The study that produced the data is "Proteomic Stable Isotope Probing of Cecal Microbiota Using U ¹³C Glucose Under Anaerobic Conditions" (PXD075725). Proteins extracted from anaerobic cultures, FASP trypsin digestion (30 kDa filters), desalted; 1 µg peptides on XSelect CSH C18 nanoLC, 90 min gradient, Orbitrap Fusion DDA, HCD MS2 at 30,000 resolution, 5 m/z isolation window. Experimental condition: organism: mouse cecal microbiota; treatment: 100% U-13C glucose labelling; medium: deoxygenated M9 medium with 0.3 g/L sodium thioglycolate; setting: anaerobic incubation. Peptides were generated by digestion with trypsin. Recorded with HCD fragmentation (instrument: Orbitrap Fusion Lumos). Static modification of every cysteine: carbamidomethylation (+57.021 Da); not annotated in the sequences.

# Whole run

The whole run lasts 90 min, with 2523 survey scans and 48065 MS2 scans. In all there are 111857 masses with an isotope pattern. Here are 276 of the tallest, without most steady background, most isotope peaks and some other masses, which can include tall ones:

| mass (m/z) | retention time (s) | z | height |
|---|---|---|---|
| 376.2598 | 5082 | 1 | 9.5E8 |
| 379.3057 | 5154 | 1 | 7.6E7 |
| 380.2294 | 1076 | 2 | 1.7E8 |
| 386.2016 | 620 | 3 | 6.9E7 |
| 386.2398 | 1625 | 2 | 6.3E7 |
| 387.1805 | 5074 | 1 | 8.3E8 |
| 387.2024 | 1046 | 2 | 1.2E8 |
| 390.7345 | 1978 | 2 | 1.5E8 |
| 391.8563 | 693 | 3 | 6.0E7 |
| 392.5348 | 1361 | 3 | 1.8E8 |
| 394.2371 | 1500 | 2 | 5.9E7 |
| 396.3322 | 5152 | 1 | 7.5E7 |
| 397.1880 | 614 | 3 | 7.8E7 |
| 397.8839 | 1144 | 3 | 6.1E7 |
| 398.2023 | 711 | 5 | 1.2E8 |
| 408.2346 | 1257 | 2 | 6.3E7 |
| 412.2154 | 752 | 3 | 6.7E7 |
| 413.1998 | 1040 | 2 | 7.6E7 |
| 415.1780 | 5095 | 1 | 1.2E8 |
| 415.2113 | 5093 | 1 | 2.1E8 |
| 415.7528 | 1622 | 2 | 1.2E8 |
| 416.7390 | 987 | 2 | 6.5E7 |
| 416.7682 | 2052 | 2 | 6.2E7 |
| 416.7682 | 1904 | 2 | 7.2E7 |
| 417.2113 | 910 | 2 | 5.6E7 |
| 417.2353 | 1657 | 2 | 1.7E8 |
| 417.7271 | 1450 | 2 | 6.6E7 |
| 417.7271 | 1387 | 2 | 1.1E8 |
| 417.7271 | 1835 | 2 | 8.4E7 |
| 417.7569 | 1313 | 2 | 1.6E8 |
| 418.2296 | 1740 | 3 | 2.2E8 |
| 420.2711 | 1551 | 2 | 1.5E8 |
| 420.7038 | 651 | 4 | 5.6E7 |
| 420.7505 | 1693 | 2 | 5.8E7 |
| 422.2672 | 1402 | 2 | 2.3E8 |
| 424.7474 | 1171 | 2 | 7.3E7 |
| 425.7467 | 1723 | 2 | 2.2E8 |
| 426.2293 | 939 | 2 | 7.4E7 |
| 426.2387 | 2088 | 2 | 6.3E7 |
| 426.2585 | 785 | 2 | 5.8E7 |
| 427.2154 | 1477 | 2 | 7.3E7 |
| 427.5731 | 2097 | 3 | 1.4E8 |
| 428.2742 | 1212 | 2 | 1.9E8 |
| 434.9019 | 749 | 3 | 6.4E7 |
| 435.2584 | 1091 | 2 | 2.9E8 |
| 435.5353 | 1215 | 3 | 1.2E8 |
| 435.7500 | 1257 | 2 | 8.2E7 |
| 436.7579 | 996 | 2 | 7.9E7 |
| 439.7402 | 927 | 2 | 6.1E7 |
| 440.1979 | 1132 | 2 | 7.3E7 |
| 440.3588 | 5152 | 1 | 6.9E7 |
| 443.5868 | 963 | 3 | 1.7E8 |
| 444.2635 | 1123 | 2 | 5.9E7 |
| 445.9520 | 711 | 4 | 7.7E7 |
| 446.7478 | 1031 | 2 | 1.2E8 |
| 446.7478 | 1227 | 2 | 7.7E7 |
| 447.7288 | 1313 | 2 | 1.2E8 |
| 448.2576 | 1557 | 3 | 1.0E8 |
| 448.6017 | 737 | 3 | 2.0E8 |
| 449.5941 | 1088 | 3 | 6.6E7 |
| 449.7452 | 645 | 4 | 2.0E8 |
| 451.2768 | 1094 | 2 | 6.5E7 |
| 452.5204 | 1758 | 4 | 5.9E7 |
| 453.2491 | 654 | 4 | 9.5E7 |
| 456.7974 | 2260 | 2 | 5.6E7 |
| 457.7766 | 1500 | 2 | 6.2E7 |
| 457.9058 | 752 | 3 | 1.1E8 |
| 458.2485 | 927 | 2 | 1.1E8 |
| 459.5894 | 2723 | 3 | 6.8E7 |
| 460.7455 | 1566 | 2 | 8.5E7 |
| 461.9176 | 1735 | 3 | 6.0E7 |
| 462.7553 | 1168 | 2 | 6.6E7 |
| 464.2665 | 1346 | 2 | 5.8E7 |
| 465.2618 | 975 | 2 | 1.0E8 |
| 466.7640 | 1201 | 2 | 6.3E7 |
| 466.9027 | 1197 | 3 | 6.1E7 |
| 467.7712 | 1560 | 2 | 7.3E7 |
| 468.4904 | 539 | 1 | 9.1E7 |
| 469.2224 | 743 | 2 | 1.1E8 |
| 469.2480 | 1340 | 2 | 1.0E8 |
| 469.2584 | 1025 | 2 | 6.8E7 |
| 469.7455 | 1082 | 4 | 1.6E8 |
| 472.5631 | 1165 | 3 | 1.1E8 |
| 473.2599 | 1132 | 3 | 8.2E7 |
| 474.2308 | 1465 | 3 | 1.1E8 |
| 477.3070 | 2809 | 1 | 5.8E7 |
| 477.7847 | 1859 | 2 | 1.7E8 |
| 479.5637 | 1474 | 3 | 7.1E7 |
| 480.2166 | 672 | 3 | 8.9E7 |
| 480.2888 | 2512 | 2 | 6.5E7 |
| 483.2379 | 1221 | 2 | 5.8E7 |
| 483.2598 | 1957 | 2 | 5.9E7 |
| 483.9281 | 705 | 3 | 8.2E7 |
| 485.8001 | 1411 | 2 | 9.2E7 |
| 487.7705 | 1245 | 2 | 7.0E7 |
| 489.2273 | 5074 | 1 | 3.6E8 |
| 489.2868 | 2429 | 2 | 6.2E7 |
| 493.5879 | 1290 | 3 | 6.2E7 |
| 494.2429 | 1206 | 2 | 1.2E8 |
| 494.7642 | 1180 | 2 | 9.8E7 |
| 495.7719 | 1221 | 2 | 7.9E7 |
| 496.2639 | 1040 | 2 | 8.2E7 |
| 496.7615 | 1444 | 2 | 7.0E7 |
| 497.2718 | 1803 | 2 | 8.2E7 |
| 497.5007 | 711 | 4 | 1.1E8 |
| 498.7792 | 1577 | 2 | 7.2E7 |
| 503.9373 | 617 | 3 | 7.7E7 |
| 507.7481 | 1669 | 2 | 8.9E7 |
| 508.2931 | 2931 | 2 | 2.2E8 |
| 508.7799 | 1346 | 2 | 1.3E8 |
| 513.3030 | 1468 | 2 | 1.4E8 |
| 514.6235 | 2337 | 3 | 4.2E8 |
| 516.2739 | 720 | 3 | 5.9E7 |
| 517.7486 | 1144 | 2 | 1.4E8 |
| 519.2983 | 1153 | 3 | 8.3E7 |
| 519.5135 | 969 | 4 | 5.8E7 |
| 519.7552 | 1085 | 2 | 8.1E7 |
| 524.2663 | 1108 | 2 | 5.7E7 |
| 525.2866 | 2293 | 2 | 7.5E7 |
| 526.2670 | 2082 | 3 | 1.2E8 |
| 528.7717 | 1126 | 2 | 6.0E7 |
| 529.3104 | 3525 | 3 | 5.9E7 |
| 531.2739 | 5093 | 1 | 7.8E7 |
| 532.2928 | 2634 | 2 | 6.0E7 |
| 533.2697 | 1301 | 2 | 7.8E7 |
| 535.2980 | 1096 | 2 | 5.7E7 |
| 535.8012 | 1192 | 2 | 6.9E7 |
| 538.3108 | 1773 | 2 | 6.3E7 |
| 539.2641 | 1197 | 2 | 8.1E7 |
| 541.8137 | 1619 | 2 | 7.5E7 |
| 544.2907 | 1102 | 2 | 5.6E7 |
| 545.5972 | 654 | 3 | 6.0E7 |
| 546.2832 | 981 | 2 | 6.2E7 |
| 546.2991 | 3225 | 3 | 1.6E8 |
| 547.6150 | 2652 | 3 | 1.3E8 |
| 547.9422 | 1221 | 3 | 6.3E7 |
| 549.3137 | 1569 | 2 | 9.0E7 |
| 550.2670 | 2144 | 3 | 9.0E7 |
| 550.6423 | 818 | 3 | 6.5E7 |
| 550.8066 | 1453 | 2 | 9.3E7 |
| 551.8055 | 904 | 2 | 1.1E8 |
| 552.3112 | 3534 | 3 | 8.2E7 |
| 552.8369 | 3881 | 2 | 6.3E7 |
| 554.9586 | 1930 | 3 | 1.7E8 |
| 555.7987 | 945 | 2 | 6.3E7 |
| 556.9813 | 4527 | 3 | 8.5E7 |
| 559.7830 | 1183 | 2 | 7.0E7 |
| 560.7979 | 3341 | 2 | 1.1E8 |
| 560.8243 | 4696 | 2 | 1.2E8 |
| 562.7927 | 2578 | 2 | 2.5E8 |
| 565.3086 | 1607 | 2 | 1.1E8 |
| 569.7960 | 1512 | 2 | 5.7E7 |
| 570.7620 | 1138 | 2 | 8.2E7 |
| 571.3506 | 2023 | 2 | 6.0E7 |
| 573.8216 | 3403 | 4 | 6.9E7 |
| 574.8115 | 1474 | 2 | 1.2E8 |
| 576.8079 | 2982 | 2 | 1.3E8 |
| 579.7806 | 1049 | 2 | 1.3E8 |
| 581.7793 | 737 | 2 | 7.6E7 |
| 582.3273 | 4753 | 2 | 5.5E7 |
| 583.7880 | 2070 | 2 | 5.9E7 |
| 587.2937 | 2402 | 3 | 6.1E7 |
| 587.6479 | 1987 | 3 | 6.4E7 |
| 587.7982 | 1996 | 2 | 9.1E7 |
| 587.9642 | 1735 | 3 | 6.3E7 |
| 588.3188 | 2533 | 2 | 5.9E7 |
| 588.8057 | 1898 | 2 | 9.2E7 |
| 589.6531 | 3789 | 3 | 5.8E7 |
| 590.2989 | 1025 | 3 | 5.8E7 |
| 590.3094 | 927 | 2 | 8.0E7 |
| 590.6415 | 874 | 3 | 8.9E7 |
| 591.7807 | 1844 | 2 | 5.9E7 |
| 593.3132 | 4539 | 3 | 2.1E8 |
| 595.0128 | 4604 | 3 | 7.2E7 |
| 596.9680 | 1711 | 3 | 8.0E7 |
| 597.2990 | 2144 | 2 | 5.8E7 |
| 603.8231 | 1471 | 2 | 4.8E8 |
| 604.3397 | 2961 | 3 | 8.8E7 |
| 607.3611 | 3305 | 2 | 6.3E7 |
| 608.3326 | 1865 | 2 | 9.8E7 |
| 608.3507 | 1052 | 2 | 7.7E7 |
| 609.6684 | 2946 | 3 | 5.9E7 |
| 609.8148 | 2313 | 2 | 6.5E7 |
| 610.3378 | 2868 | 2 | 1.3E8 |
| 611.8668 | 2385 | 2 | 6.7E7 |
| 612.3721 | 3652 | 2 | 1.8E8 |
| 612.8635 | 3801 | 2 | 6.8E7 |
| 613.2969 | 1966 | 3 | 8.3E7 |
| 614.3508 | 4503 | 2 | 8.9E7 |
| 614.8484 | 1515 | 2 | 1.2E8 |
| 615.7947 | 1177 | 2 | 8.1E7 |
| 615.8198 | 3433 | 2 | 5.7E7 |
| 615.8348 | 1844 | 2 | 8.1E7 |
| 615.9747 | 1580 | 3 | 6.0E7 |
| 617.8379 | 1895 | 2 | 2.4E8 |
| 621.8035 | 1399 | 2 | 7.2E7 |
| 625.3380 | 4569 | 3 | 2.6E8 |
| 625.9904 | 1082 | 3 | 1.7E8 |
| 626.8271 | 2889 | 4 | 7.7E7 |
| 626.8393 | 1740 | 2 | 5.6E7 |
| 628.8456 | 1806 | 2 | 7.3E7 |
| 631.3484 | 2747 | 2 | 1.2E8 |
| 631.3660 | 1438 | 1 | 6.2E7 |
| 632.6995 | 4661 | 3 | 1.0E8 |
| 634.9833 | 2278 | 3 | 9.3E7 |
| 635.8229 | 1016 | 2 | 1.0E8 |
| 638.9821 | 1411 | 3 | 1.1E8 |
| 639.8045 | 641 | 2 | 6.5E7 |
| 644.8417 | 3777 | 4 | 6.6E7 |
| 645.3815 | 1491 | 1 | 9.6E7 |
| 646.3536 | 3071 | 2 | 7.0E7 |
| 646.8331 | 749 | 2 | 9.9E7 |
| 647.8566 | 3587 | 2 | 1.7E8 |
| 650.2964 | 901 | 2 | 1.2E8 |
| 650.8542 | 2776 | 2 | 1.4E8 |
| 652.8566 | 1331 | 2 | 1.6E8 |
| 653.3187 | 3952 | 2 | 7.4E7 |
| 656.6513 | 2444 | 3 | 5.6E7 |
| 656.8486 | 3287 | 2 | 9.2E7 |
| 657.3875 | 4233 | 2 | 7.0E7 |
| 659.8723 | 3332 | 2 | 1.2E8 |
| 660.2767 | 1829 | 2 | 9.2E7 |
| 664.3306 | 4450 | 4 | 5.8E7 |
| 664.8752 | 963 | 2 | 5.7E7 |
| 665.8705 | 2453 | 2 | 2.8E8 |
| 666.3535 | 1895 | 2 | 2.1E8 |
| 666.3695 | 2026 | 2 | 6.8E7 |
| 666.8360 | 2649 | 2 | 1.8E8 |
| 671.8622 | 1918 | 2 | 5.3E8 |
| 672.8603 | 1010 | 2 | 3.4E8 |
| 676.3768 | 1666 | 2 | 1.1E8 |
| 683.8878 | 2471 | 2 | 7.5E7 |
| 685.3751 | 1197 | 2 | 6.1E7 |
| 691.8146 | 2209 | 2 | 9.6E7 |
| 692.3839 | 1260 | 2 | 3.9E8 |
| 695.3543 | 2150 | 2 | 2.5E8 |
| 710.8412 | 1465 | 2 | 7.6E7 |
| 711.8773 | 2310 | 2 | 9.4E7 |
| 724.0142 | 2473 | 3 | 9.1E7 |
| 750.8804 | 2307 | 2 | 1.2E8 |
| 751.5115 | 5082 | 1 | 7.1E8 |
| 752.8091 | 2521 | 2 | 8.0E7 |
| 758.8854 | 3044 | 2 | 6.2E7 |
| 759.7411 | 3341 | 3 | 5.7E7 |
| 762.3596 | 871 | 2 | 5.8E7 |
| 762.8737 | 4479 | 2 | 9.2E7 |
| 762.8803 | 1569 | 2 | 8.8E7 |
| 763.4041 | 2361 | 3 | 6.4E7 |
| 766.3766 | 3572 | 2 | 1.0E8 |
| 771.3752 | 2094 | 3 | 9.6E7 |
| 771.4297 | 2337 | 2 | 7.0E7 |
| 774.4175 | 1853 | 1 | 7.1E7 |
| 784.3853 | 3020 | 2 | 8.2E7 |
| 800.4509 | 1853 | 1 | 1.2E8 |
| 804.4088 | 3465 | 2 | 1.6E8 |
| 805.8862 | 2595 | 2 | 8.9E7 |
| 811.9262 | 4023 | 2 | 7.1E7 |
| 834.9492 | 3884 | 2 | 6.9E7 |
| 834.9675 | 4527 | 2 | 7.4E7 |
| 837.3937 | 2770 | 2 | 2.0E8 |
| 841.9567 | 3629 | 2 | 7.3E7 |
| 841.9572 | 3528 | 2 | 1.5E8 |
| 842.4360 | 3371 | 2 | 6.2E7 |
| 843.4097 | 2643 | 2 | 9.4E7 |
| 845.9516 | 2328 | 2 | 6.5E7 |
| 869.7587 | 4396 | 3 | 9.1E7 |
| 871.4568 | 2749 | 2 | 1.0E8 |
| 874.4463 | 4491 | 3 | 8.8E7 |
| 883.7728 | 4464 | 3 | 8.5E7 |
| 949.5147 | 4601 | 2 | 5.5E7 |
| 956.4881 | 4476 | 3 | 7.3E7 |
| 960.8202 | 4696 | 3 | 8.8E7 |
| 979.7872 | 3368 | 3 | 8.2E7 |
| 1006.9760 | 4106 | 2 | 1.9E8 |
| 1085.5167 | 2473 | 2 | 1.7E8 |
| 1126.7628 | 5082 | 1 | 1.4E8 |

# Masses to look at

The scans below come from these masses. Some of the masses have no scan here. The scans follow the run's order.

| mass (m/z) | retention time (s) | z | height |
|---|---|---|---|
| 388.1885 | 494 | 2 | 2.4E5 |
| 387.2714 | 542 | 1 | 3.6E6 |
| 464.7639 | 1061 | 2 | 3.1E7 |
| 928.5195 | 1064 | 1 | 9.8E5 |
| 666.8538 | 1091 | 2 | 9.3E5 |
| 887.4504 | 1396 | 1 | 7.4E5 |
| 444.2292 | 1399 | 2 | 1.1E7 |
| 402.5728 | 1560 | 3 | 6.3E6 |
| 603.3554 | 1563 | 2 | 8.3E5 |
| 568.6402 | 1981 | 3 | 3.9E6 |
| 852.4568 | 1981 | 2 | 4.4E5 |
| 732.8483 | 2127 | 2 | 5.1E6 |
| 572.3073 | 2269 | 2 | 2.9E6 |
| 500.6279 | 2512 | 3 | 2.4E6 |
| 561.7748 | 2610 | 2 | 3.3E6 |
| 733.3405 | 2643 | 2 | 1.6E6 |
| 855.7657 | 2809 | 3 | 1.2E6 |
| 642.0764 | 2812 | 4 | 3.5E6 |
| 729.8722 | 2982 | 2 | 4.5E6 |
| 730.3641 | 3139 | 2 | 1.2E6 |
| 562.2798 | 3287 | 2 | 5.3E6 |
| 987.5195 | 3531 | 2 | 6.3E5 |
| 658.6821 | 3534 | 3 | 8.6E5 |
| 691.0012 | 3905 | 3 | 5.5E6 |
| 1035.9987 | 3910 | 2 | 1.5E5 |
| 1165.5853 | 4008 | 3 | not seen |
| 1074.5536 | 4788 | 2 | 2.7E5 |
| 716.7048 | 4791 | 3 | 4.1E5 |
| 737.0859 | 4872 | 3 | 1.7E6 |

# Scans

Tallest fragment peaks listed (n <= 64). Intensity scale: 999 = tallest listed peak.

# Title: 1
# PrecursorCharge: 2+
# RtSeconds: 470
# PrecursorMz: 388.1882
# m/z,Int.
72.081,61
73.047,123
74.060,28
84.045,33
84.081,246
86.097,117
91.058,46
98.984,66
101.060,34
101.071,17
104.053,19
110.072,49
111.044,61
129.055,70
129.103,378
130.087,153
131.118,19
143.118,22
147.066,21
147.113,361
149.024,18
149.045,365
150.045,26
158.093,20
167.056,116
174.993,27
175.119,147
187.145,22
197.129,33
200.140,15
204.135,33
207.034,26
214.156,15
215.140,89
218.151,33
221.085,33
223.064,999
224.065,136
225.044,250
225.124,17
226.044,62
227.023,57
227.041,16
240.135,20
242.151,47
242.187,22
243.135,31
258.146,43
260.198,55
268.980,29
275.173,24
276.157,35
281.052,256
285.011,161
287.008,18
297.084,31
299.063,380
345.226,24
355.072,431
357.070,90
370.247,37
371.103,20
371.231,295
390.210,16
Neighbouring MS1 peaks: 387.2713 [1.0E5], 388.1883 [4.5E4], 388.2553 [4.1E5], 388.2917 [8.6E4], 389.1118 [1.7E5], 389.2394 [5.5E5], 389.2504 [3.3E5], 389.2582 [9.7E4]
Interpreted peaks: nothing assigned
Putative peptide: unidentified

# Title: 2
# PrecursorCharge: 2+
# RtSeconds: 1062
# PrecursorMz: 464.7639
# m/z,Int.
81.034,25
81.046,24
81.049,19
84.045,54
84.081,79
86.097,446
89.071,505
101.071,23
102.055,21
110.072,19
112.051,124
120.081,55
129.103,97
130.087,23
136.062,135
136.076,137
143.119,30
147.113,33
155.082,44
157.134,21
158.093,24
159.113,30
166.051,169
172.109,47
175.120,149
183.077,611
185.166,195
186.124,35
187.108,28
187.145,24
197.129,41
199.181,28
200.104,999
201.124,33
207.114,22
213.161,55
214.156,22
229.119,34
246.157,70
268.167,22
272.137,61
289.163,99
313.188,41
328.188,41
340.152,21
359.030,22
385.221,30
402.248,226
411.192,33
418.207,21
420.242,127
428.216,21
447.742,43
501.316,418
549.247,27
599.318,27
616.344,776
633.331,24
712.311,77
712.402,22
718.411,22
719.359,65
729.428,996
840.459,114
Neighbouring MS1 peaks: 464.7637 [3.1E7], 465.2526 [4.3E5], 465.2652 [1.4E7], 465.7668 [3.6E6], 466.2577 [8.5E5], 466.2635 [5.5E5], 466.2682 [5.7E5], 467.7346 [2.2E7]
Interpreted peaks: y1 +R 175.12, y2 +N 289.16, y3 +I 402.25, y4 +V 501.32, y5 +D 616.34, y6 +I 729.43, b2 +AQ 200.10, b3 +I 313.19, b4 +D 428.22, y1-NH3 158.09, y2-NH3 272.14, y3-NH3 385.22, y5-NH3 599.32, y6-NH3 712.40, y7-NH3 840.46, y7-H2O++ 420.24, b2-NH3 183.08, b4-NH3 411.19, a2 172.11, internal VI-CO 185.17, internal ID-CO 201.12, internal VI 213.16, internal ID 229.12, internal IDV 328.19, Imm-Q-NH3 84.05, Imm-L/I 86.10, Imm-Q 101.07
Putative peptide: AQIDVINR
How sure: good, 95%
Other candidates: none close

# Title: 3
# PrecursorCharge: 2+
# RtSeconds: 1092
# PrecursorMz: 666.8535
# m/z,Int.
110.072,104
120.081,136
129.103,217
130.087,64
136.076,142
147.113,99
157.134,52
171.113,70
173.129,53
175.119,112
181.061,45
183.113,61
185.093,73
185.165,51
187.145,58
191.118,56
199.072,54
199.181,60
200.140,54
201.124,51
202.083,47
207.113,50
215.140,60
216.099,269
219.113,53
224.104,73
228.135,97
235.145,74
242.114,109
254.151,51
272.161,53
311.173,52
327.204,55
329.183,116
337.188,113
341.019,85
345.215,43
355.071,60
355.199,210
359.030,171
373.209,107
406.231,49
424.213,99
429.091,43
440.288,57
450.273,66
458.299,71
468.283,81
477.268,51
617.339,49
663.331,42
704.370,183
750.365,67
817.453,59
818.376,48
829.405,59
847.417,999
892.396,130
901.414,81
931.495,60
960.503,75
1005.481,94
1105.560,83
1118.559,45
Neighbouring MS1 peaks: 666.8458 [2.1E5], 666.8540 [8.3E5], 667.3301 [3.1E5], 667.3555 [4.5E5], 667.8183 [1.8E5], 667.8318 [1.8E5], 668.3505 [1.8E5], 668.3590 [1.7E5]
Interpreted peaks: y1 +K 147.11, y4 +TTG 406.23, y5 +A 477.27, y7 +GE 663.33, y8 +S 750.37, y9 +P 847.42, y9++ 424.21, y10 +L 960.50, b2 +IG 171.11, b3 +T 272.16, b4 +T 373.21, y1-H2O 129.10, y1-NH3 130.09, y9-H2O 829.41, b3-H2O 254.15, b4-H2O 355.20, b5-H2O 468.28, a4 345.22, internal PSG-H2O 224.10, internal PSG 242.11
Putative peptide: IGTTLPSGEATTGK
How sure: firm, 99%
Other candidates: none close

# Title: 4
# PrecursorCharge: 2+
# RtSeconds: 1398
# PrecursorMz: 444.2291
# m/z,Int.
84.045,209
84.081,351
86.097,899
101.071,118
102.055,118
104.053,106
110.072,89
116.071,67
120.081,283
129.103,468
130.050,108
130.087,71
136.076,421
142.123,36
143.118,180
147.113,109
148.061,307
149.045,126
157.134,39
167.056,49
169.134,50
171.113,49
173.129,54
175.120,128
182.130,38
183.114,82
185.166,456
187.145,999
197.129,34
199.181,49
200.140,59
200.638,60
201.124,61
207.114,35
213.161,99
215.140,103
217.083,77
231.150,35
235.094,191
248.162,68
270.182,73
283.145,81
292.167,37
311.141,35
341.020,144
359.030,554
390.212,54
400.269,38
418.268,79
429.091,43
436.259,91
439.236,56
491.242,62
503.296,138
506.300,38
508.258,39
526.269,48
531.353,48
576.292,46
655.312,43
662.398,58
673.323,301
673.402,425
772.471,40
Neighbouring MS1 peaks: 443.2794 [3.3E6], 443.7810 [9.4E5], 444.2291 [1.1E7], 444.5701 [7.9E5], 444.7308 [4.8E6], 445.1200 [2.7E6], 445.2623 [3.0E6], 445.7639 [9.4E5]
Interpreted peaks: y1 +E 148.06, y2 +S 235.09, y5 +KYF 673.32, b2 +TI 215.14, b4 +KY 506.30, y1-H2O 130.05, y2-H2O 217.08, y5-H2O 655.31, b2-H2O 197.13, a2 187.15, internal YF-CO 283.15, internal KY 292.17, internal YF 311.14, internal KYF 439.24, internal KYFS 526.27, Imm-E-H2O 84.05, Imm-K-NH3 84.08, Imm-L/I 86.10, Imm-E 102.06, Imm-F 120.08, Imm-Y 136.08
Putative peptide: TIKYFSE
How sure: good, 90%
Other candidates: none close

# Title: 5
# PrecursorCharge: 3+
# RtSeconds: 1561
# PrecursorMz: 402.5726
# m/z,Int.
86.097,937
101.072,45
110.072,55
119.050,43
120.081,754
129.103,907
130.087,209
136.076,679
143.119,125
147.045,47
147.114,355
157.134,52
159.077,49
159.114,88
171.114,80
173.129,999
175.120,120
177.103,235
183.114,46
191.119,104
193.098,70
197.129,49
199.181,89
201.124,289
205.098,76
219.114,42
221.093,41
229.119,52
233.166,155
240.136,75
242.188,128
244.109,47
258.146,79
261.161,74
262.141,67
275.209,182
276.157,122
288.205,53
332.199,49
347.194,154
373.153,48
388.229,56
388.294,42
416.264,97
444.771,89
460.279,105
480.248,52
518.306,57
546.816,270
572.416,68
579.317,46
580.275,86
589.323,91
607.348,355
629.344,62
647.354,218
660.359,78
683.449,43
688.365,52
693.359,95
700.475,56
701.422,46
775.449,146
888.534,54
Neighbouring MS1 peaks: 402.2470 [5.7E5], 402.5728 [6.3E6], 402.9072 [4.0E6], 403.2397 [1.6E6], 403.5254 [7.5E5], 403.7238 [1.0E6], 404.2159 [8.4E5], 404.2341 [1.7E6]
Interpreted peaks: y1 +K 147.11, y2 +K 275.21, y5 +GWE 647.35, y6 +K 775.45, y6++ 388.23, y7 +L 888.53, y7++ 444.77, y8++ +F 518.31, y9++ +G 546.82, b2 +LG 171.11, y1-H2O 129.10, y1-NH3 130.09, y5-H2O 629.34, a2 143.12, internal GWE 373.15, Imm-L/I 86.10, Imm-F 120.08
Putative peptide: LGFLKGWEKK
How sure: firm, 99%
Other candidates: none close

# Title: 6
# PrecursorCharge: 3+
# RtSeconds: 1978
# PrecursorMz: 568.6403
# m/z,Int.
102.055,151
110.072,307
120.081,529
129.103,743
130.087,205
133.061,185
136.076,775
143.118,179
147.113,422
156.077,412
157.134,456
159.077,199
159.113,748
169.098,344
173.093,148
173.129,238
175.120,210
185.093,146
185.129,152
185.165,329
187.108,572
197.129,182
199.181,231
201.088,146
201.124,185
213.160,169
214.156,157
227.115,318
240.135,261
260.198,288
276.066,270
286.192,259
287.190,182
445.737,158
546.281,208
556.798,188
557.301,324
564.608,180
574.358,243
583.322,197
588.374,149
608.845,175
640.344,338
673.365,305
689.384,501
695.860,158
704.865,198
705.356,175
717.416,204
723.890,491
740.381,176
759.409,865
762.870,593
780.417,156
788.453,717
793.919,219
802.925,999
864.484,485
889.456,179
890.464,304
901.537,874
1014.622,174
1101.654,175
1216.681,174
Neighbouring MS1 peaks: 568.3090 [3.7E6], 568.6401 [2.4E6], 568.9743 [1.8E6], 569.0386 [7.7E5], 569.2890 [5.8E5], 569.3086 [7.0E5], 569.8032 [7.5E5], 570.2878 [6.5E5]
Interpreted peaks: y1 +K 147.11, y2 +I 260.20, y5 +GKE 574.36, y6 +D 689.38, y7 +V 788.45, y8 +I 901.54, y9 +I 1014.62, y10 +S 1101.65, y11 +D 1216.68, y11++ 608.85, y12++ +E 673.37, y13++ +T 723.89, y14++ +A 759.41, y15++ +S 802.93, b2 +VS 187.11, y1-H2O 129.10, y1-NH3 130.09, y15-H2O++ 793.92, b2-H2O 169.10, b3-H2O 240.14, a2 159.11, internal SA 159.08, internal AT 173.09, internal SI-CO 173.13, internal IV-CO 185.17, internal SI 201.12, internal IV 213.16, Imm-E 102.06
Putative peptide: VSATEDSIIVDGKEIK
How sure: firm, 99%
Other candidates: none close

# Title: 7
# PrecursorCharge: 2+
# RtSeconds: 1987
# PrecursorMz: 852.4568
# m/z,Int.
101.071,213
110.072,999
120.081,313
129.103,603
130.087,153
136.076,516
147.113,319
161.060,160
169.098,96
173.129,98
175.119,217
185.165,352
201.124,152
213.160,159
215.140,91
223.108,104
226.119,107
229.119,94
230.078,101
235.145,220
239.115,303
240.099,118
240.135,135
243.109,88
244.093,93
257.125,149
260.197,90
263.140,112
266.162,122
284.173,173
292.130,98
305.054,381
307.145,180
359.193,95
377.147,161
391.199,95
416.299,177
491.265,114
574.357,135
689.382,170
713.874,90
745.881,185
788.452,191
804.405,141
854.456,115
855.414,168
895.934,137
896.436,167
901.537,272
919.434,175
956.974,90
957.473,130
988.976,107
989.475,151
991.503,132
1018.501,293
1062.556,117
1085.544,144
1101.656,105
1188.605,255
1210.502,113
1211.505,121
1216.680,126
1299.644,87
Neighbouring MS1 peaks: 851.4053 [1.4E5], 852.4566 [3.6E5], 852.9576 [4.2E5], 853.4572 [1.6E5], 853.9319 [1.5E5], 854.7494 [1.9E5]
The same neutral mass as scan 6, at another charge and at about the same time. The peaks in common include scan 6's y1, y2, y5, y6, y7, y8, y10 and y11.
Interpreted peaks: y1 +K 147.11, y2 +I 260.20, y5 +GKE 574.36, y6 +D 689.38, y7 +V 788.45, y8 +I 901.54, y10 +SI 1101.66, y11 +D 1216.68, b4 359.19, y1-H2O 129.10, y1-NH3 130.09, b2-H2O 169.10, b3-H2O 240.14
Putative peptide: VSATEDSIIVDGKEIK
How sure: firm, 99%
Other candidates: none close

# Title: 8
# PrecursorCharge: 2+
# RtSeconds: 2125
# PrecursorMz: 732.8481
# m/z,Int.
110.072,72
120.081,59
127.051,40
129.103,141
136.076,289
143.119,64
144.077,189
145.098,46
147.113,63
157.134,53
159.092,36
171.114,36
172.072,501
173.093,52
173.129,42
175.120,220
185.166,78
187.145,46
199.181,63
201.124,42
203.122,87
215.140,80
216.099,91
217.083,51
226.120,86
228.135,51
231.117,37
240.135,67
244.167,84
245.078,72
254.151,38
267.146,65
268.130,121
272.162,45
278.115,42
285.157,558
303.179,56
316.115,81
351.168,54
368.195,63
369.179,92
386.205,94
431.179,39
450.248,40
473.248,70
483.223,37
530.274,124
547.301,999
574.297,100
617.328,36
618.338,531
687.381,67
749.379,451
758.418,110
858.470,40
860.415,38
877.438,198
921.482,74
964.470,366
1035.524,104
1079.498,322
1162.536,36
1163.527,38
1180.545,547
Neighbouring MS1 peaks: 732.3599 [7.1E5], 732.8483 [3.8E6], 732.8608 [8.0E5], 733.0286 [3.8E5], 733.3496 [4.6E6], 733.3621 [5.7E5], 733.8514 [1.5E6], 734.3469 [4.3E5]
Interpreted peaks: y1 +R 175.12, y2 +Q 303.18, y3 +F 450.25, y4 +P 547.30, y5 +A 618.34, y6 +M 749.38, y7 +Q 877.44, y8 +S 964.47, y9 +D 1079.50, y10 +T 1180.55, b2 +NG 172.07, b3 +L 285.16, b4 +T 386.21, y4-NH3 530.27, y7-NH3 860.42, y10-NH3 1163.53, b3-H2O 267.15, b3-NH3 268.13, b4-H2O 368.20, b4-NH3 369.18, b5-H2O 483.22, a2 144.08, internal GL-CO 143.12, internal GL 171.11, internal LT-CO 187.15, internal LT 215.14, internal SQ 216.10, internal TD 217.08, internal GLT-H2O 254.15, internal GLT 272.16, Imm-F 120.08
Putative peptide: NGLTDSQMAPFQR
How sure: firm, 99%
Other candidates: none close
Probable second peptide in the scan: EDAINYAITGPSGR [z=2] - b2 245.08, b3 316.12, y5 473.25, y6 574.30, y7 687.38, y8 758.42, y9 921.48, y10 1035.52

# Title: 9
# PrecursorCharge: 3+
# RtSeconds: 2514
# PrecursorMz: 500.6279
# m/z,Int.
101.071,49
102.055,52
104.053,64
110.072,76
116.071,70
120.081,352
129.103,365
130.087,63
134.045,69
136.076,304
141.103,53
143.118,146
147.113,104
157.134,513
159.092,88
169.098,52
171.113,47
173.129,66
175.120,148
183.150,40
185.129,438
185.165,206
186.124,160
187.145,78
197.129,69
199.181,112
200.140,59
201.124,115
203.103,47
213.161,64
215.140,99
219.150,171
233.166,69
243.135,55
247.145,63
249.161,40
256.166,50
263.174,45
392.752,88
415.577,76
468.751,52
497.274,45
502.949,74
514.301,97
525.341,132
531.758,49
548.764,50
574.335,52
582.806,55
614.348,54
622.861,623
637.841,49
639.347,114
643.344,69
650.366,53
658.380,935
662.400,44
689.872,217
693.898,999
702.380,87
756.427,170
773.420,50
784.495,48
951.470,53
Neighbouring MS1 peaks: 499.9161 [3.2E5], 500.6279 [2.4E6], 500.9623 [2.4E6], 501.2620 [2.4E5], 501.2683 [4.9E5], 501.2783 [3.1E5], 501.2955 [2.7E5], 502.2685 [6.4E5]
Interpreted peaks: y1 +R 175.12, y5 650.37, y9++ 574.34, y10++ +P 622.86, y10+++ 415.58, y11++ +A 658.38, y12++ +A 693.90, b2 +IA 185.13, b3 +A 256.17, y10-NH3++ 614.35, a2 157.13, internal AP-CO 141.10, internal AP 169.10, internal EL-CO 215.14, internal EL 243.14, Imm-Q 101.07, Imm-E 102.06, Imm-Y 136.08
Putative peptide: IAAPIRVELAQYR
How sure: firm, 99%
Other candidates: none close

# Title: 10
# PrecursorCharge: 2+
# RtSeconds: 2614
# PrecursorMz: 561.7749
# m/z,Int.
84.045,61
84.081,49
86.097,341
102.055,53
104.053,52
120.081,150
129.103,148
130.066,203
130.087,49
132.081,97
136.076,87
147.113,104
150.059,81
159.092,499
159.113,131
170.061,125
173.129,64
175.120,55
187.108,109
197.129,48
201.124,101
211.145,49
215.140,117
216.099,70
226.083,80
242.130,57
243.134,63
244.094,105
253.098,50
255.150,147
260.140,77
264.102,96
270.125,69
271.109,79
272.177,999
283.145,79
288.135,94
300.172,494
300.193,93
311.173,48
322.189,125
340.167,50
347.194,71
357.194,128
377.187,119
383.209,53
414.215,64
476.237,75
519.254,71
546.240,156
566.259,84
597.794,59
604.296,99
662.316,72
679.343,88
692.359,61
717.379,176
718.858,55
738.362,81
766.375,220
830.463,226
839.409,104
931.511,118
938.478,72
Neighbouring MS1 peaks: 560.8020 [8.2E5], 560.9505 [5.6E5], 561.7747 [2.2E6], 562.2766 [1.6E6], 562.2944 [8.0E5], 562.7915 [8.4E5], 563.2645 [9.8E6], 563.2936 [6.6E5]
Interpreted peaks: y1 +R 175.12, y2 +F 322.19, y4 +ED 566.26, y5 +L 679.34, y6 +S 766.38, b2 +EN 244.09, y5-NH3 662.32, b2-H2O 226.08, a1 102.06, a2 216.10, Imm-E-H2O 84.05, Imm-L/I 86.10, Imm-F 120.08
Putative peptide: ENISLEDFR
How sure: firm, 99%
Other candidates: none close

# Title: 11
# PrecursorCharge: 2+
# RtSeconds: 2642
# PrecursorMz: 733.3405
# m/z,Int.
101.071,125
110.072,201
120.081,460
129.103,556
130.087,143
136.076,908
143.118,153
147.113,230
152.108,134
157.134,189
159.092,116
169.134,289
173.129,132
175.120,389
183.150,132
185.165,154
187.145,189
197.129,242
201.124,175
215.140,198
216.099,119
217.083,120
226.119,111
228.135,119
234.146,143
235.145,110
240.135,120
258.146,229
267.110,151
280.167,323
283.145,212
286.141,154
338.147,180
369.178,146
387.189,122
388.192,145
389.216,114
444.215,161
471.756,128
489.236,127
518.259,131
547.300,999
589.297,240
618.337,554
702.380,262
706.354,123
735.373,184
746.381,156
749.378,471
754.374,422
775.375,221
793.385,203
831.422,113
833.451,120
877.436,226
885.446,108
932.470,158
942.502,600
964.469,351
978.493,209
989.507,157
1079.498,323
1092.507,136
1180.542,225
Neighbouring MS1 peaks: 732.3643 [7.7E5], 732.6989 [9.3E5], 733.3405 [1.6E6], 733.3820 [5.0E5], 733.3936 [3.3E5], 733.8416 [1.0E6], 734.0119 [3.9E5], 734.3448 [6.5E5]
Compared with scan 8, the neutral mass is about 0.98 Da heavier. Shared peaks include that scan's y1, y4, y5, y6, y7, y8, y9 and y10. Moved by the same mass: that scan's b3 to 286.14, b4 to 387.19.
Interpreted peaks: y1 +R 175.12, y4 +PFQ 547.30, y5 +A 618.34, y6 +M 749.38, y7 +Q 877.44, y8 +S 964.47, y9 +D 1079.50, y10 +T 1180.54, b3 +N(+0.98)GL 286.14, b4 +T 387.19, b4-H2O 369.18, a3 258.15, Imm-Q 101.07, Imm-F 120.08
Putative peptide: N(+0.98)GLTDSQMAPFQR
How sure: firm, 98%
Other candidates: none close

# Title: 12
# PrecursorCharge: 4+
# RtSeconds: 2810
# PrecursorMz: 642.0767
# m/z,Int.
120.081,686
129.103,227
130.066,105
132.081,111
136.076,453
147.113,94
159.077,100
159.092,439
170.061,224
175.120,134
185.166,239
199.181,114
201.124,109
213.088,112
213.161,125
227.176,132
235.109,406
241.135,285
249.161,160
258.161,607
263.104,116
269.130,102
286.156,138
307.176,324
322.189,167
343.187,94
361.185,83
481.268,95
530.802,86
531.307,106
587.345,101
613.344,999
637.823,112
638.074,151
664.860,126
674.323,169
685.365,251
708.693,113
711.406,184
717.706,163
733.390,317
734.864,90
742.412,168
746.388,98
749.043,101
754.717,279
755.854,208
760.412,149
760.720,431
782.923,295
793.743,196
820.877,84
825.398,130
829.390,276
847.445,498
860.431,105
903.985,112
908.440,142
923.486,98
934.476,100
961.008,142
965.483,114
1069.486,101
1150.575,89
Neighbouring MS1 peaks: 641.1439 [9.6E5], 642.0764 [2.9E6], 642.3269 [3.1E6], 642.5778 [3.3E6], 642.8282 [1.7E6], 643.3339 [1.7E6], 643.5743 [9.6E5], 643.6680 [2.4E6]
Interpreted peaks: y1 +R 175.12, y3 +GE 361.19, y6 +PNI 685.37, y6++ 343.19, y11++ 664.86, y12++ +H 733.39, y13++ +V 782.92, y14++ +E 847.45, y15++ +L 903.99, y16++ +N 961.01, y18+++ +TE 717.71, y19+++ +E 760.72, y20+++ +V 793.74, b2 +WV 286.16, b19+++ 754.72, a2 258.16, prec-NH3++++ 637.82, Imm-Y 136.08, Imm-W 159.09, prec-NH3++++ M+1 638.07
Putative peptide: WVETENLEVHRPLNYPNIGER
How sure: firm, 99%
Other candidates: none close

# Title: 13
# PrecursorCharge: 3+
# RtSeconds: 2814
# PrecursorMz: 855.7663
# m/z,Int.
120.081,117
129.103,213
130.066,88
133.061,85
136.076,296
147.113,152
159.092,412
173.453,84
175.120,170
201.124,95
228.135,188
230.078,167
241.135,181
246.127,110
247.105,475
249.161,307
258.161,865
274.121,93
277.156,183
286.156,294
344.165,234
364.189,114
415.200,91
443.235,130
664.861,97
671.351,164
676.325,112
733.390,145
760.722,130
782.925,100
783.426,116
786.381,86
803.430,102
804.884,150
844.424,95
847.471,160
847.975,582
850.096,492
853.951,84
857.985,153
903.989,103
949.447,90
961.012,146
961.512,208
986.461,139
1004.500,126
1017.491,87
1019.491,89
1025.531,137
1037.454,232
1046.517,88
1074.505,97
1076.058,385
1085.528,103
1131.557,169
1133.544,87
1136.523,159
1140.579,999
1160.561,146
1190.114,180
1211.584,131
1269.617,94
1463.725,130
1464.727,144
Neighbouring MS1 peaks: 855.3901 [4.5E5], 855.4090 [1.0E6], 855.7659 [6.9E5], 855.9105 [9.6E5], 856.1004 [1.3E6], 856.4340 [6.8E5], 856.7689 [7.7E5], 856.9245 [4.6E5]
Same neutral mass as scan 12, at another charge and at about the same time. The peaks in common include scan 12's b2, y1, y11++, y12++, y13++, y15++, y16++ and y19+++.
Interpreted peaks: y1 +R 175.12, y11++ 664.86, y12++ +H 733.39, y13++ +V 782.93, y15++ +LE 903.99, y16++ +N 961.01, y17++ +E 1025.53, y18++ +T 1076.06, y19++ +E 1140.58, y19+++ 760.72, y20++ +V 1190.11, b2 +WV 286.16, b3 +E 415.20, b17++ 1046.52, a2 258.16, prec-NH3+++ 850.10, internal NL 228.14, Imm-Y 136.08, Imm-W 159.09, y13++ M+1 783.43, y16++ M+1 961.51
Putative peptide: WVETENLEVHRPLNYPNIGER
How sure: firm, 99%
Other candidates: none close

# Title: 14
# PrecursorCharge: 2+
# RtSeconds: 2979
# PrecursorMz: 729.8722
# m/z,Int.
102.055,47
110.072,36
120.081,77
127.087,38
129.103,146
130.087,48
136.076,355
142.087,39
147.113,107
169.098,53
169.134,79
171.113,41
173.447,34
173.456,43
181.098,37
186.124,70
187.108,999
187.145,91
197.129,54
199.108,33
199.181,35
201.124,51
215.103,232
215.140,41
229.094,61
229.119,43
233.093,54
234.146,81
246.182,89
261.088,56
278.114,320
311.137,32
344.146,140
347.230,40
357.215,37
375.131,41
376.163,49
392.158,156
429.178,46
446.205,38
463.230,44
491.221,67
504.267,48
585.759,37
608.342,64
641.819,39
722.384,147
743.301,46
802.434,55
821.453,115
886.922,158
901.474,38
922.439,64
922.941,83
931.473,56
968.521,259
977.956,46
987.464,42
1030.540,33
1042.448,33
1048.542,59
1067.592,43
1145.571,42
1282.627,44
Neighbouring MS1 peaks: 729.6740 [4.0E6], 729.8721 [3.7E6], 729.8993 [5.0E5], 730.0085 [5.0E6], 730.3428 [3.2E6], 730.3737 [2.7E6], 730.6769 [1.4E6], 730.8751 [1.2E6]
Interpreted peaks: y1 +K 147.11, y2 +S 234.15, y3 +I 347.23, y6 +GGF 608.34, y7 +N 722.38, y8 +V 821.45, y9 +F 968.52, y10 +V 1067.59, b2 +YN 278.11, b3 +N 392.16, b4 +V 491.22, y1-H2O 129.10, y1-NH3 130.09, b2-NH3 261.09, b3-NH3 375.13, a4 463.23, internal NGG 229.09, internal NGGF 376.16, Imm-F 120.08, Imm-Y 136.08
Putative peptide: YNNVFVNGGFISK
How sure: firm, 99%
Other candidates: none close
Probable second peptide in the scan: DVEAPTYEHDVEAQVEEVK [z=3] - b2 215.10, y2 246.18, b3 344.15, y4 504.27, y7 802.43, y8 931.47, y9 1030.54, b9 1042.45, y10 1145.57, y11 1282.63

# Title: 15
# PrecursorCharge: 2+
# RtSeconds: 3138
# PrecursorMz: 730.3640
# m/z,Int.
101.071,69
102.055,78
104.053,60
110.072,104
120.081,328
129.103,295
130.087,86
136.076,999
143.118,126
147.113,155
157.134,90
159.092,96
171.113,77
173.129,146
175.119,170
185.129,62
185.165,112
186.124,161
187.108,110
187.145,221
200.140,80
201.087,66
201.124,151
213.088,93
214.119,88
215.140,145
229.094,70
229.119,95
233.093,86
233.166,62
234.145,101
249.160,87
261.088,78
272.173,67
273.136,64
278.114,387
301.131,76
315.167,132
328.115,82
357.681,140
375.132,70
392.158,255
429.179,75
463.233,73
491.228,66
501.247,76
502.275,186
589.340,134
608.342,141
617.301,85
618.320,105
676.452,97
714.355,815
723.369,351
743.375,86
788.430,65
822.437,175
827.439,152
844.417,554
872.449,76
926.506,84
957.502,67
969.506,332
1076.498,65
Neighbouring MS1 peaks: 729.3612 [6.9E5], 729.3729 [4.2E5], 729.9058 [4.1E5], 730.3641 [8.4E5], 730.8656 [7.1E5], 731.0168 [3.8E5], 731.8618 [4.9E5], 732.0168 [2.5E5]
Against scan 14, this peptide measures about 0.98 Da heavier. The peaks in common include that scan's b2, b3, b4, y1, y2 and y6. Shifted by that mass: scan 14's y7 to 723.37, y8 to 822.44, y9 to 969.51.
Interpreted peaks: y1 +K 147.11, y2 +S 234.15, y6 608.34, y7 +N(+0.98) 723.37, y8 +V 822.44, y9 +F 969.51, b2 +YN 278.11, b3 +N 392.16, b4 +V 491.23, y1-H2O 129.10, y1-NH3 130.09, b2-NH3 261.09, b3-NH3 375.13, a4 463.23, Imm-F 120.08, Imm-Y 136.08
Putative peptide: YNNVFVN(+0.98)GGFISK
How sure: firm, 99%
Other candidates: none close

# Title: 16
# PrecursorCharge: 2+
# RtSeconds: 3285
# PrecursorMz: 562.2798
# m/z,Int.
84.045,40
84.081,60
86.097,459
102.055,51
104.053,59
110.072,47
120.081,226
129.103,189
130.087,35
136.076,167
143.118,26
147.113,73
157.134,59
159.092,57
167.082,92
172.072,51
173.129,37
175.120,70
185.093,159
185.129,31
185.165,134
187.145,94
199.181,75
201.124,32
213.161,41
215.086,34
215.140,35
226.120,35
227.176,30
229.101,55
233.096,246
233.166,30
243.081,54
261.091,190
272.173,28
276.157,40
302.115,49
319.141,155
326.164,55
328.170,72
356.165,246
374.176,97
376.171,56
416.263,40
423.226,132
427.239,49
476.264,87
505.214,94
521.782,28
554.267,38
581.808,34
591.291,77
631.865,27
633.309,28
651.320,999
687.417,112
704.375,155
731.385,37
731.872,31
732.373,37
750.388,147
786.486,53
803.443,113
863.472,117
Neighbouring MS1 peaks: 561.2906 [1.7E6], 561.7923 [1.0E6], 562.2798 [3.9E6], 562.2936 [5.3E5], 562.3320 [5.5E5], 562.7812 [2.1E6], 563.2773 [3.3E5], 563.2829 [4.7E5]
Interpreted peaks: y1 +K 147.11, y2 +E 276.16, y3 +F 423.23, y4 +M 554.27, y5 +P 651.32, y5++ 326.16, y6 +V 750.39, y7 +L 863.47, b2 +EM 261.09, b3 +L 374.18, y1-H2O 129.10, y1-NH3 130.09, y5-H2O 633.31, y6-H2O 732.37, b2-H2O 243.08, b3-H2O 356.17, a1 102.06, a2 233.10, internal LV-CO 185.17, internal LV 213.16, internal PM 229.10, internal VPM 328.17, internal PMF 376.17, internal PMFE 505.21, Imm-E-H2O 84.05, Imm-K-NH3 84.08, Imm-L/I 86.10, Imm-M 104.05, Imm-F 120.08
Putative peptide: EMLVPMFEK
How sure: firm, 99%
Other candidates: none close
Probable second peptide in the scan: NGFVLDGFPR [z=2] - b2 172.07, y1 175.12, y2 272.17, b3 319.14, y4 476.26, y5 591.29, y6 704.38, y7 803.44

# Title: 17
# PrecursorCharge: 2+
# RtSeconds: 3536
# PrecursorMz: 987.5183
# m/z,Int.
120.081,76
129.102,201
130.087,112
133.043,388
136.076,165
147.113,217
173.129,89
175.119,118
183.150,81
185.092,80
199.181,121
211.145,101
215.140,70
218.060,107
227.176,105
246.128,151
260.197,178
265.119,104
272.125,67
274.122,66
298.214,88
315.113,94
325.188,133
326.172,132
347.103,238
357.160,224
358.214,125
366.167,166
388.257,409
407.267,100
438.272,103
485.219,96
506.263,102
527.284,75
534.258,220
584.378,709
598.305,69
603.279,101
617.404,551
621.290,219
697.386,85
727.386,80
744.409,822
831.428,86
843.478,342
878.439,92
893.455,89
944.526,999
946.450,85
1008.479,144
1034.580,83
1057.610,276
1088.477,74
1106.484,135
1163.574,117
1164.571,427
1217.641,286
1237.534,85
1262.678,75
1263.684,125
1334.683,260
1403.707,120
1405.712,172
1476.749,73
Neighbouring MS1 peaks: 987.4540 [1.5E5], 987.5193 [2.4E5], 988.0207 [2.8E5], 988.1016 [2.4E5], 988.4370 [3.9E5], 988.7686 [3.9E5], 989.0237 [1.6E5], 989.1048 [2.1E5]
Interpreted peaks: y1 +R 175.12, y9 893.46, y10 +D 1008.48, y12 +GV 1164.57, y14 +GL 1334.68, y15 +A 1405.71, y16 +A 1476.75, b2 +LI 227.18, b3 +A 298.21, b8 697.39, a2 199.18
Putative peptide: LIAAEAAGLGVDSGMSAATIR
How sure: good, 90%
Other candidates: none close

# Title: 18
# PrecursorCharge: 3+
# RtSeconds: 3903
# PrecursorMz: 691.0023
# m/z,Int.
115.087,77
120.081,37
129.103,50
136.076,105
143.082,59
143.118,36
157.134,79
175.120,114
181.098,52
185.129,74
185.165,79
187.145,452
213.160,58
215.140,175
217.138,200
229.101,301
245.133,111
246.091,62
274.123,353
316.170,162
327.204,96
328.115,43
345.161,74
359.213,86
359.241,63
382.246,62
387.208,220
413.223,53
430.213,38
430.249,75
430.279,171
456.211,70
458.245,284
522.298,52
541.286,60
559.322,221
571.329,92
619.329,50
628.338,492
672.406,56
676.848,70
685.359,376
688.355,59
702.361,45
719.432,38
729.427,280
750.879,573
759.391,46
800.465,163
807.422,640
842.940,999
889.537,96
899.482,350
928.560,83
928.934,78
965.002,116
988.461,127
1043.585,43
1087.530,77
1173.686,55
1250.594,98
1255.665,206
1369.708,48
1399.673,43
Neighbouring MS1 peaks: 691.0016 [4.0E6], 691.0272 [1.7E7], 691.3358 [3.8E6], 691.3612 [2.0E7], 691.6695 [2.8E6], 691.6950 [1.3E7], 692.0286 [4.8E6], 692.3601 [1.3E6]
Interpreted peaks: y1 +R 175.12, y5 541.29, y6 +F 688.36, y7 +A 759.39, y9 +ND 988.46, y10 +V 1087.53, y11 +Y 1250.59, y17++ 928.93, b2 +TL 215.14, a2 187.15, Imm-F 120.08, Imm-Y 136.08
Putative peptide: TLASYADVYVNDAFGTAHR
How sure: good, 90%
Other candidates: none close
Probable second peptide in the scan: AAMLAIMNPDDKAGLEAALR [z=3] - b2 143.08, b3 274.12, y3 359.24, b4 387.21, y4 430.28, b5 458.25, y5 559.32, b6 571.33, y6 672.41, y7 729.43, y8 800.47, y9 928.56, y10 1043.59, y12 1255.67, y13 1369.71, b14 1399.67

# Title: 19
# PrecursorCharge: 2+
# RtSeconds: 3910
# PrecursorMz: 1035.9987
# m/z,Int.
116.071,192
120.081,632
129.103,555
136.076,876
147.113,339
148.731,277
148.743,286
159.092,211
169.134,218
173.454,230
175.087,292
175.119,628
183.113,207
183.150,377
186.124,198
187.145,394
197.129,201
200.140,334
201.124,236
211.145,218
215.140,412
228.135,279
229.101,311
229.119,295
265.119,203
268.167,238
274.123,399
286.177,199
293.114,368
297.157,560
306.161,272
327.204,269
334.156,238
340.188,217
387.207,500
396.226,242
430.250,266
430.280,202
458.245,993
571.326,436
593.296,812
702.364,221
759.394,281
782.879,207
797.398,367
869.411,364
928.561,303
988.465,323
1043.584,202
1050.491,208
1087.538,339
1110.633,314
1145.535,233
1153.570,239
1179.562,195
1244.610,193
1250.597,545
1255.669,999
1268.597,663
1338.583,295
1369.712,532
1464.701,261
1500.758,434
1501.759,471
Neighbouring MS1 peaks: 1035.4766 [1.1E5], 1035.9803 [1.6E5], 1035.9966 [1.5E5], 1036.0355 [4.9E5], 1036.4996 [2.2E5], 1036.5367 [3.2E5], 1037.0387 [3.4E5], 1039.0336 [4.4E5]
The same neutral mass as scan 18, in a different charge state and at about the same time. The peaks in common include scan 18's b2, y1, y7, y9, y10 and y11.
Interpreted peaks: y1 +R 175.12, y7 759.39, y9 +ND 988.47, y10 +V 1087.54, y11 +Y 1250.60, y13 +DV 1464.70, b2 +TL 215.14, b3 +A 286.18, b2-H2O 197.13, b3-H2O 268.17, a2 187.15, Imm-F 120.08, Imm-Y 136.08
Putative peptide: TLASYADVYVNDAFGTAHR
How sure: good, 90%
Other candidates: none close
Probable second peptide in the scan: AAMLAIMNPDDKAGLEAALR [z=2] - b3 274.12, b4 387.21, y4 430.28, b5 458.25, b6 571.33, y9 928.56, y10 1043.58, y12 1255.67, y13 1369.71, y14 1500.76

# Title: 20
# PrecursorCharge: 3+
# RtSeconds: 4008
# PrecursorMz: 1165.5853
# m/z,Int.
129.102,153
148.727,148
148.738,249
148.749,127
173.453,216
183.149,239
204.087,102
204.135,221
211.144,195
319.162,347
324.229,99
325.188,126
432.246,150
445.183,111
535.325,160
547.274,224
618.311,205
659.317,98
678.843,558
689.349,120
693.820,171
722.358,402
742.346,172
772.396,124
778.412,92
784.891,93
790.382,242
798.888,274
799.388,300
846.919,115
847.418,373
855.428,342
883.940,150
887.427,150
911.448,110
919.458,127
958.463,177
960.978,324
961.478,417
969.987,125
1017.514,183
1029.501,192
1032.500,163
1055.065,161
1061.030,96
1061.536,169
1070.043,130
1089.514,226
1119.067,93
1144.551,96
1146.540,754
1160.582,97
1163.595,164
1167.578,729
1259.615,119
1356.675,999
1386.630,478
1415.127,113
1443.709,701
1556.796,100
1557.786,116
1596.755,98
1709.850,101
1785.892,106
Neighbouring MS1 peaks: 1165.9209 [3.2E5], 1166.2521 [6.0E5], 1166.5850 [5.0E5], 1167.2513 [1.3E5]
Interpreted peaks: y2 +GK 204.14, y3 +D 319.16, y4 +I 432.25, y5 +D 547.27, y6 +A 618.31, y7 +A 689.35, y9 +GT 847.42, y11 +GQ 1032.50, y12 +G 1089.51, y13 +G 1146.54, y14 +I 1259.62, y15 +P 1356.68, y15++ 678.84, y16 +S 1443.71, y16++ 722.36, y17 +I 1556.80, y20 +GAT 1785.89, y23++ +PLI 1055.07, b6 659.32, b7 +L 772.40, b8 +D 887.43, b9 +A 958.46, b10 +A 1029.50, b13 +NNE 1386.63, b13++ 693.82, b14++ +P 742.35, b15 +L 1596.76, b15++ 798.89, b16 +I 1709.85, b16++ 855.43, b17++ +G 883.94, b18++ +A 919.46, b19++ +T 969.99, b21++ +IS 1070.04, y1-H2O 129.10, b16-NH3++ 846.92, b19-H2O++ 960.98, b19-NH3++ 961.48, b20-H2O++ 1017.51, b21-H2O++ 1061.03, b21-NH3++ 1061.54, internal PL-CO 183.15, internal PL 211.14, internal PLI 324.23, internal PIGG 325.19, b15++ M+1 799.39, y17 M+1 1557.79
Putative peptide: TYHGTVLDAANNEPLIGATISPIGGGQGTAADIDGK
How sure: firm, 99%
Other candidates: none close

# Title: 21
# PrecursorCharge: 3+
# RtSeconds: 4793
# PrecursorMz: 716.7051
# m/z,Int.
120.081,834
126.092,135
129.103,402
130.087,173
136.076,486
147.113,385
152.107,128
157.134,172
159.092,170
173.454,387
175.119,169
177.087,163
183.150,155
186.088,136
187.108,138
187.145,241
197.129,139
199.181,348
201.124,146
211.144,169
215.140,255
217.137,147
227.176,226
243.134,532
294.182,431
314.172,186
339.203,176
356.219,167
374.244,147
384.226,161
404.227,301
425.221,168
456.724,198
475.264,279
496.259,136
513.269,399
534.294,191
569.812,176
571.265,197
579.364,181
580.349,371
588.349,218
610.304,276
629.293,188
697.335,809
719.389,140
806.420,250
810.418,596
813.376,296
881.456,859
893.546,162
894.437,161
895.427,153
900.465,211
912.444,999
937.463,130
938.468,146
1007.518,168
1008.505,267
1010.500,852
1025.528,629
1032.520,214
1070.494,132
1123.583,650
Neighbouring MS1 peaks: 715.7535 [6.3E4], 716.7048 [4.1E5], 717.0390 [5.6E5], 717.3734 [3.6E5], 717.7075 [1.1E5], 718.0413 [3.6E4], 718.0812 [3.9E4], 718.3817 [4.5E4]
Interpreted peaks: y1 +K 147.11, y2 +F 294.18, y3 +M 425.22, y4 +A 496.26, y5 +N 610.30, y6 +S 697.34, y7 +L 810.42, y8 +A 881.46, y9 +E 1010.50, y10 +L 1123.58, b4 384.23, b5 +E 513.27, b8 +QDG 813.38, b9 +V 912.44, b10 +I 1025.53, y1-H2O 129.10, y1-NH3 130.09, b9-H2O 894.44, b10-H2O 1007.52, b10-NH3 1008.51, internal NA 186.09, internal IL-CO 199.18, internal LS 201.12, internal IE-CO 215.14, internal IL 227.18, internal IE 243.13, internal AIE 314.17, internal ILE 356.22, Imm-F 120.08
Putative peptide: QAAIEQDGVILEALSNAMFK
How sure: firm, 99%
Other candidates: none close

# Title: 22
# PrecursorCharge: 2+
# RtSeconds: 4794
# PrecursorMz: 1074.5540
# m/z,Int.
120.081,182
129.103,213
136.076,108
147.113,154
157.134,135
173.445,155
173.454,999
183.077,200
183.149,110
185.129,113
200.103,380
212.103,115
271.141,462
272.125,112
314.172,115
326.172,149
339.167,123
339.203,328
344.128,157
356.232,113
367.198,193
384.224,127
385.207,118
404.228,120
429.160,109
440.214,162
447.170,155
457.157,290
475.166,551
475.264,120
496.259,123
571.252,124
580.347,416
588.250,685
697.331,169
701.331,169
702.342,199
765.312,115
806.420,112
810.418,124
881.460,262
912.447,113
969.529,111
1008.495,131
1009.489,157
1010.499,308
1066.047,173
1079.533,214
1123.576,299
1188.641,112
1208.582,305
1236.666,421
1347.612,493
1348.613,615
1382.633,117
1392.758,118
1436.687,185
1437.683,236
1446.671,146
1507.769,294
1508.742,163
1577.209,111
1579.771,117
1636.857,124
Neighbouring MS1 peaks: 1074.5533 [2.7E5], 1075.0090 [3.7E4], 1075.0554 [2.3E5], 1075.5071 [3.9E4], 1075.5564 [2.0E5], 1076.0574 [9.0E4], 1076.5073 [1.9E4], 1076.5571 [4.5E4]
The same neutral mass as scan 21, in a different charge state and at about the same time. The peaks in common include scan 21's b9, y1, y4, y6, y7, y8, y9 and y10.
Interpreted peaks: y1 +K 147.11, y4 +AMF 496.26, y6 +SN 697.33, y7 +L 810.42, y8 +A 881.46, y9 +E 1010.50, y10 +L 1123.58, y11 +I 1236.67, y13 +GV 1392.76, y14 +D 1507.77, b2 +QA 200.10, b3 +A 271.14, b4 +I 384.22, b9 912.45, y1-H2O 129.10, b2-NH3 183.08, b4-NH3 367.20, b10-NH3 1008.50, a4 356.23, prec-NH3++ 1066.05, internal DGV 272.13, internal AIE 314.17, internal AAIE 385.21, Imm-F 120.08, b10-NH3 M+1 1009.49
Putative peptide: QAAIEQDGVILEALSNAMFK
How sure: firm, 99%
Other candidates: none close

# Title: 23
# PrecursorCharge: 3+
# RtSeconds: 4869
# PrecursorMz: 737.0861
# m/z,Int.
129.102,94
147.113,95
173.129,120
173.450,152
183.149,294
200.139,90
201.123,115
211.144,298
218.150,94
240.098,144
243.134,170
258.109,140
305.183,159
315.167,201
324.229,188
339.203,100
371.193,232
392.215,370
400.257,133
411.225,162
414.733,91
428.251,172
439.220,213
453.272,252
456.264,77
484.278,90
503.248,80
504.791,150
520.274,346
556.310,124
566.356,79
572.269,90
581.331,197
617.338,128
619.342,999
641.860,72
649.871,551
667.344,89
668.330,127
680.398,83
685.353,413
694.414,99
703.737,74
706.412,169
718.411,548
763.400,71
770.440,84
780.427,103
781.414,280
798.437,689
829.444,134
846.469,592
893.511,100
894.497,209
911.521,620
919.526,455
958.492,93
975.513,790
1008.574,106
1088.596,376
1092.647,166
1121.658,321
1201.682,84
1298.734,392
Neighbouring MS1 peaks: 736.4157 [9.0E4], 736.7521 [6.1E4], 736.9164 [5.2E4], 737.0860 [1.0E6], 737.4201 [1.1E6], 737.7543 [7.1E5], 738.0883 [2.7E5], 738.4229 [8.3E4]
Interpreted peaks: y1 +K 147.11, y2 +A 218.15, y3 +S 305.18, y4 +S 392.22, y5 +Q 520.27, y6 +V 619.34, y11 1201.68, y12 +P 1298.73, y12++ 649.87, y13++ +L 706.41, b2 +IS 201.12, b3 +N 315.17, b4 +I 428.25, b5 +Q 556.31, b6 +E 685.35, b7 +I 798.44, b8 +L 911.52, b9 +P 1008.57, y1-H2O 129.10, y2-H2O 200.14, y5-NH3 503.25, b4-NH3 411.23, b6-H2O 667.34, b6-NH3 668.33, b7-H2O 780.43, b7-NH3 781.41, b8-H2O 893.51, b8-NH3 894.50, a2 173.13, a4 400.26, a7 770.44, internal LP-CO 183.15, internal LP 211.14, internal QE-H2O 240.10, internal EI 243.13, internal QE 258.11, internal ILP 324.23, internal IQE 371.19, internal EILP 453.27, internal IQEI 484.28, internal PVLEQI 680.40
Putative peptide: ISNIQEILPVLEQIVQSSAK
How sure: fair, 65%
Other candidates: ISNIQEILPLVEQIVQSSAK [speculative, 10%]
The peaks leave doubt about the order of one residue pair.

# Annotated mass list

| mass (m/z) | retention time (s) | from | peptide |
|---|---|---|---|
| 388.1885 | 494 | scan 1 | unknown |
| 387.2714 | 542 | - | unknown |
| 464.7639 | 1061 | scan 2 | AQIDVINR |
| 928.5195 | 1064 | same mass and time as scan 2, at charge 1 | AQIDVINR |
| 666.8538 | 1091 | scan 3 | IGTTLPSGEATTGK |
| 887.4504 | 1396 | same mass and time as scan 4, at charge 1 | TIKYFSE |
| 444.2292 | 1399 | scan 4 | TIKYFSE |
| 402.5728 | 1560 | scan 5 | LGFLKGWEKK |
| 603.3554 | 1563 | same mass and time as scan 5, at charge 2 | LGFLKGWEKK |
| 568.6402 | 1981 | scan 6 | VSATEDSIIVDGKEIK |
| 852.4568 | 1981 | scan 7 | VSATEDSIIVDGKEIK |
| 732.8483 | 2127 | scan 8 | NGLTDSQMAPFQR |
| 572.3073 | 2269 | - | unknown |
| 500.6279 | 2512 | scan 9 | IAAPIRVELAQYR |
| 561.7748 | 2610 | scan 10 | ENISLEDFR |
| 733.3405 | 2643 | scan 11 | N(+0.98)GLTDSQMAPFQR |
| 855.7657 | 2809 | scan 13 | WVETENLEVHRPLNYPNIGER |
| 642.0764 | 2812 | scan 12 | WVETENLEVHRPLNYPNIGER |
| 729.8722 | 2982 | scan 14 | YNNVFVNGGFISK |
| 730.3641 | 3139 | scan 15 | YNNVFVN(+0.98)GGFISK |
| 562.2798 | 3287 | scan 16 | EMLVPMFEK |
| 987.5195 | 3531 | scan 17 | LIAAEAAGLGVDSGMSAATIR |
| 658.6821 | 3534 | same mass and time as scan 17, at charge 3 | LIAAEAAGLGVDSGMSAATIR |
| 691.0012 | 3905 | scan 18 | TLASYADVYVNDAFGTAHR |
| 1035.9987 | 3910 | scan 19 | TLASYADVYVNDAFGTAHR |
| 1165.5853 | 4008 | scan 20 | TYHGTVLDAANNEPLIGATISPIGGGQGTAADIDGK |
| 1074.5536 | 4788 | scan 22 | QAAIEQDGVILEALSNAMFK |
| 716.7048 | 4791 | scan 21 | QAAIEQDGVILEALSNAMFK |
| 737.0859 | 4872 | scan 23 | ISNIQEILPVLEQIVQSSAK (uncertain) |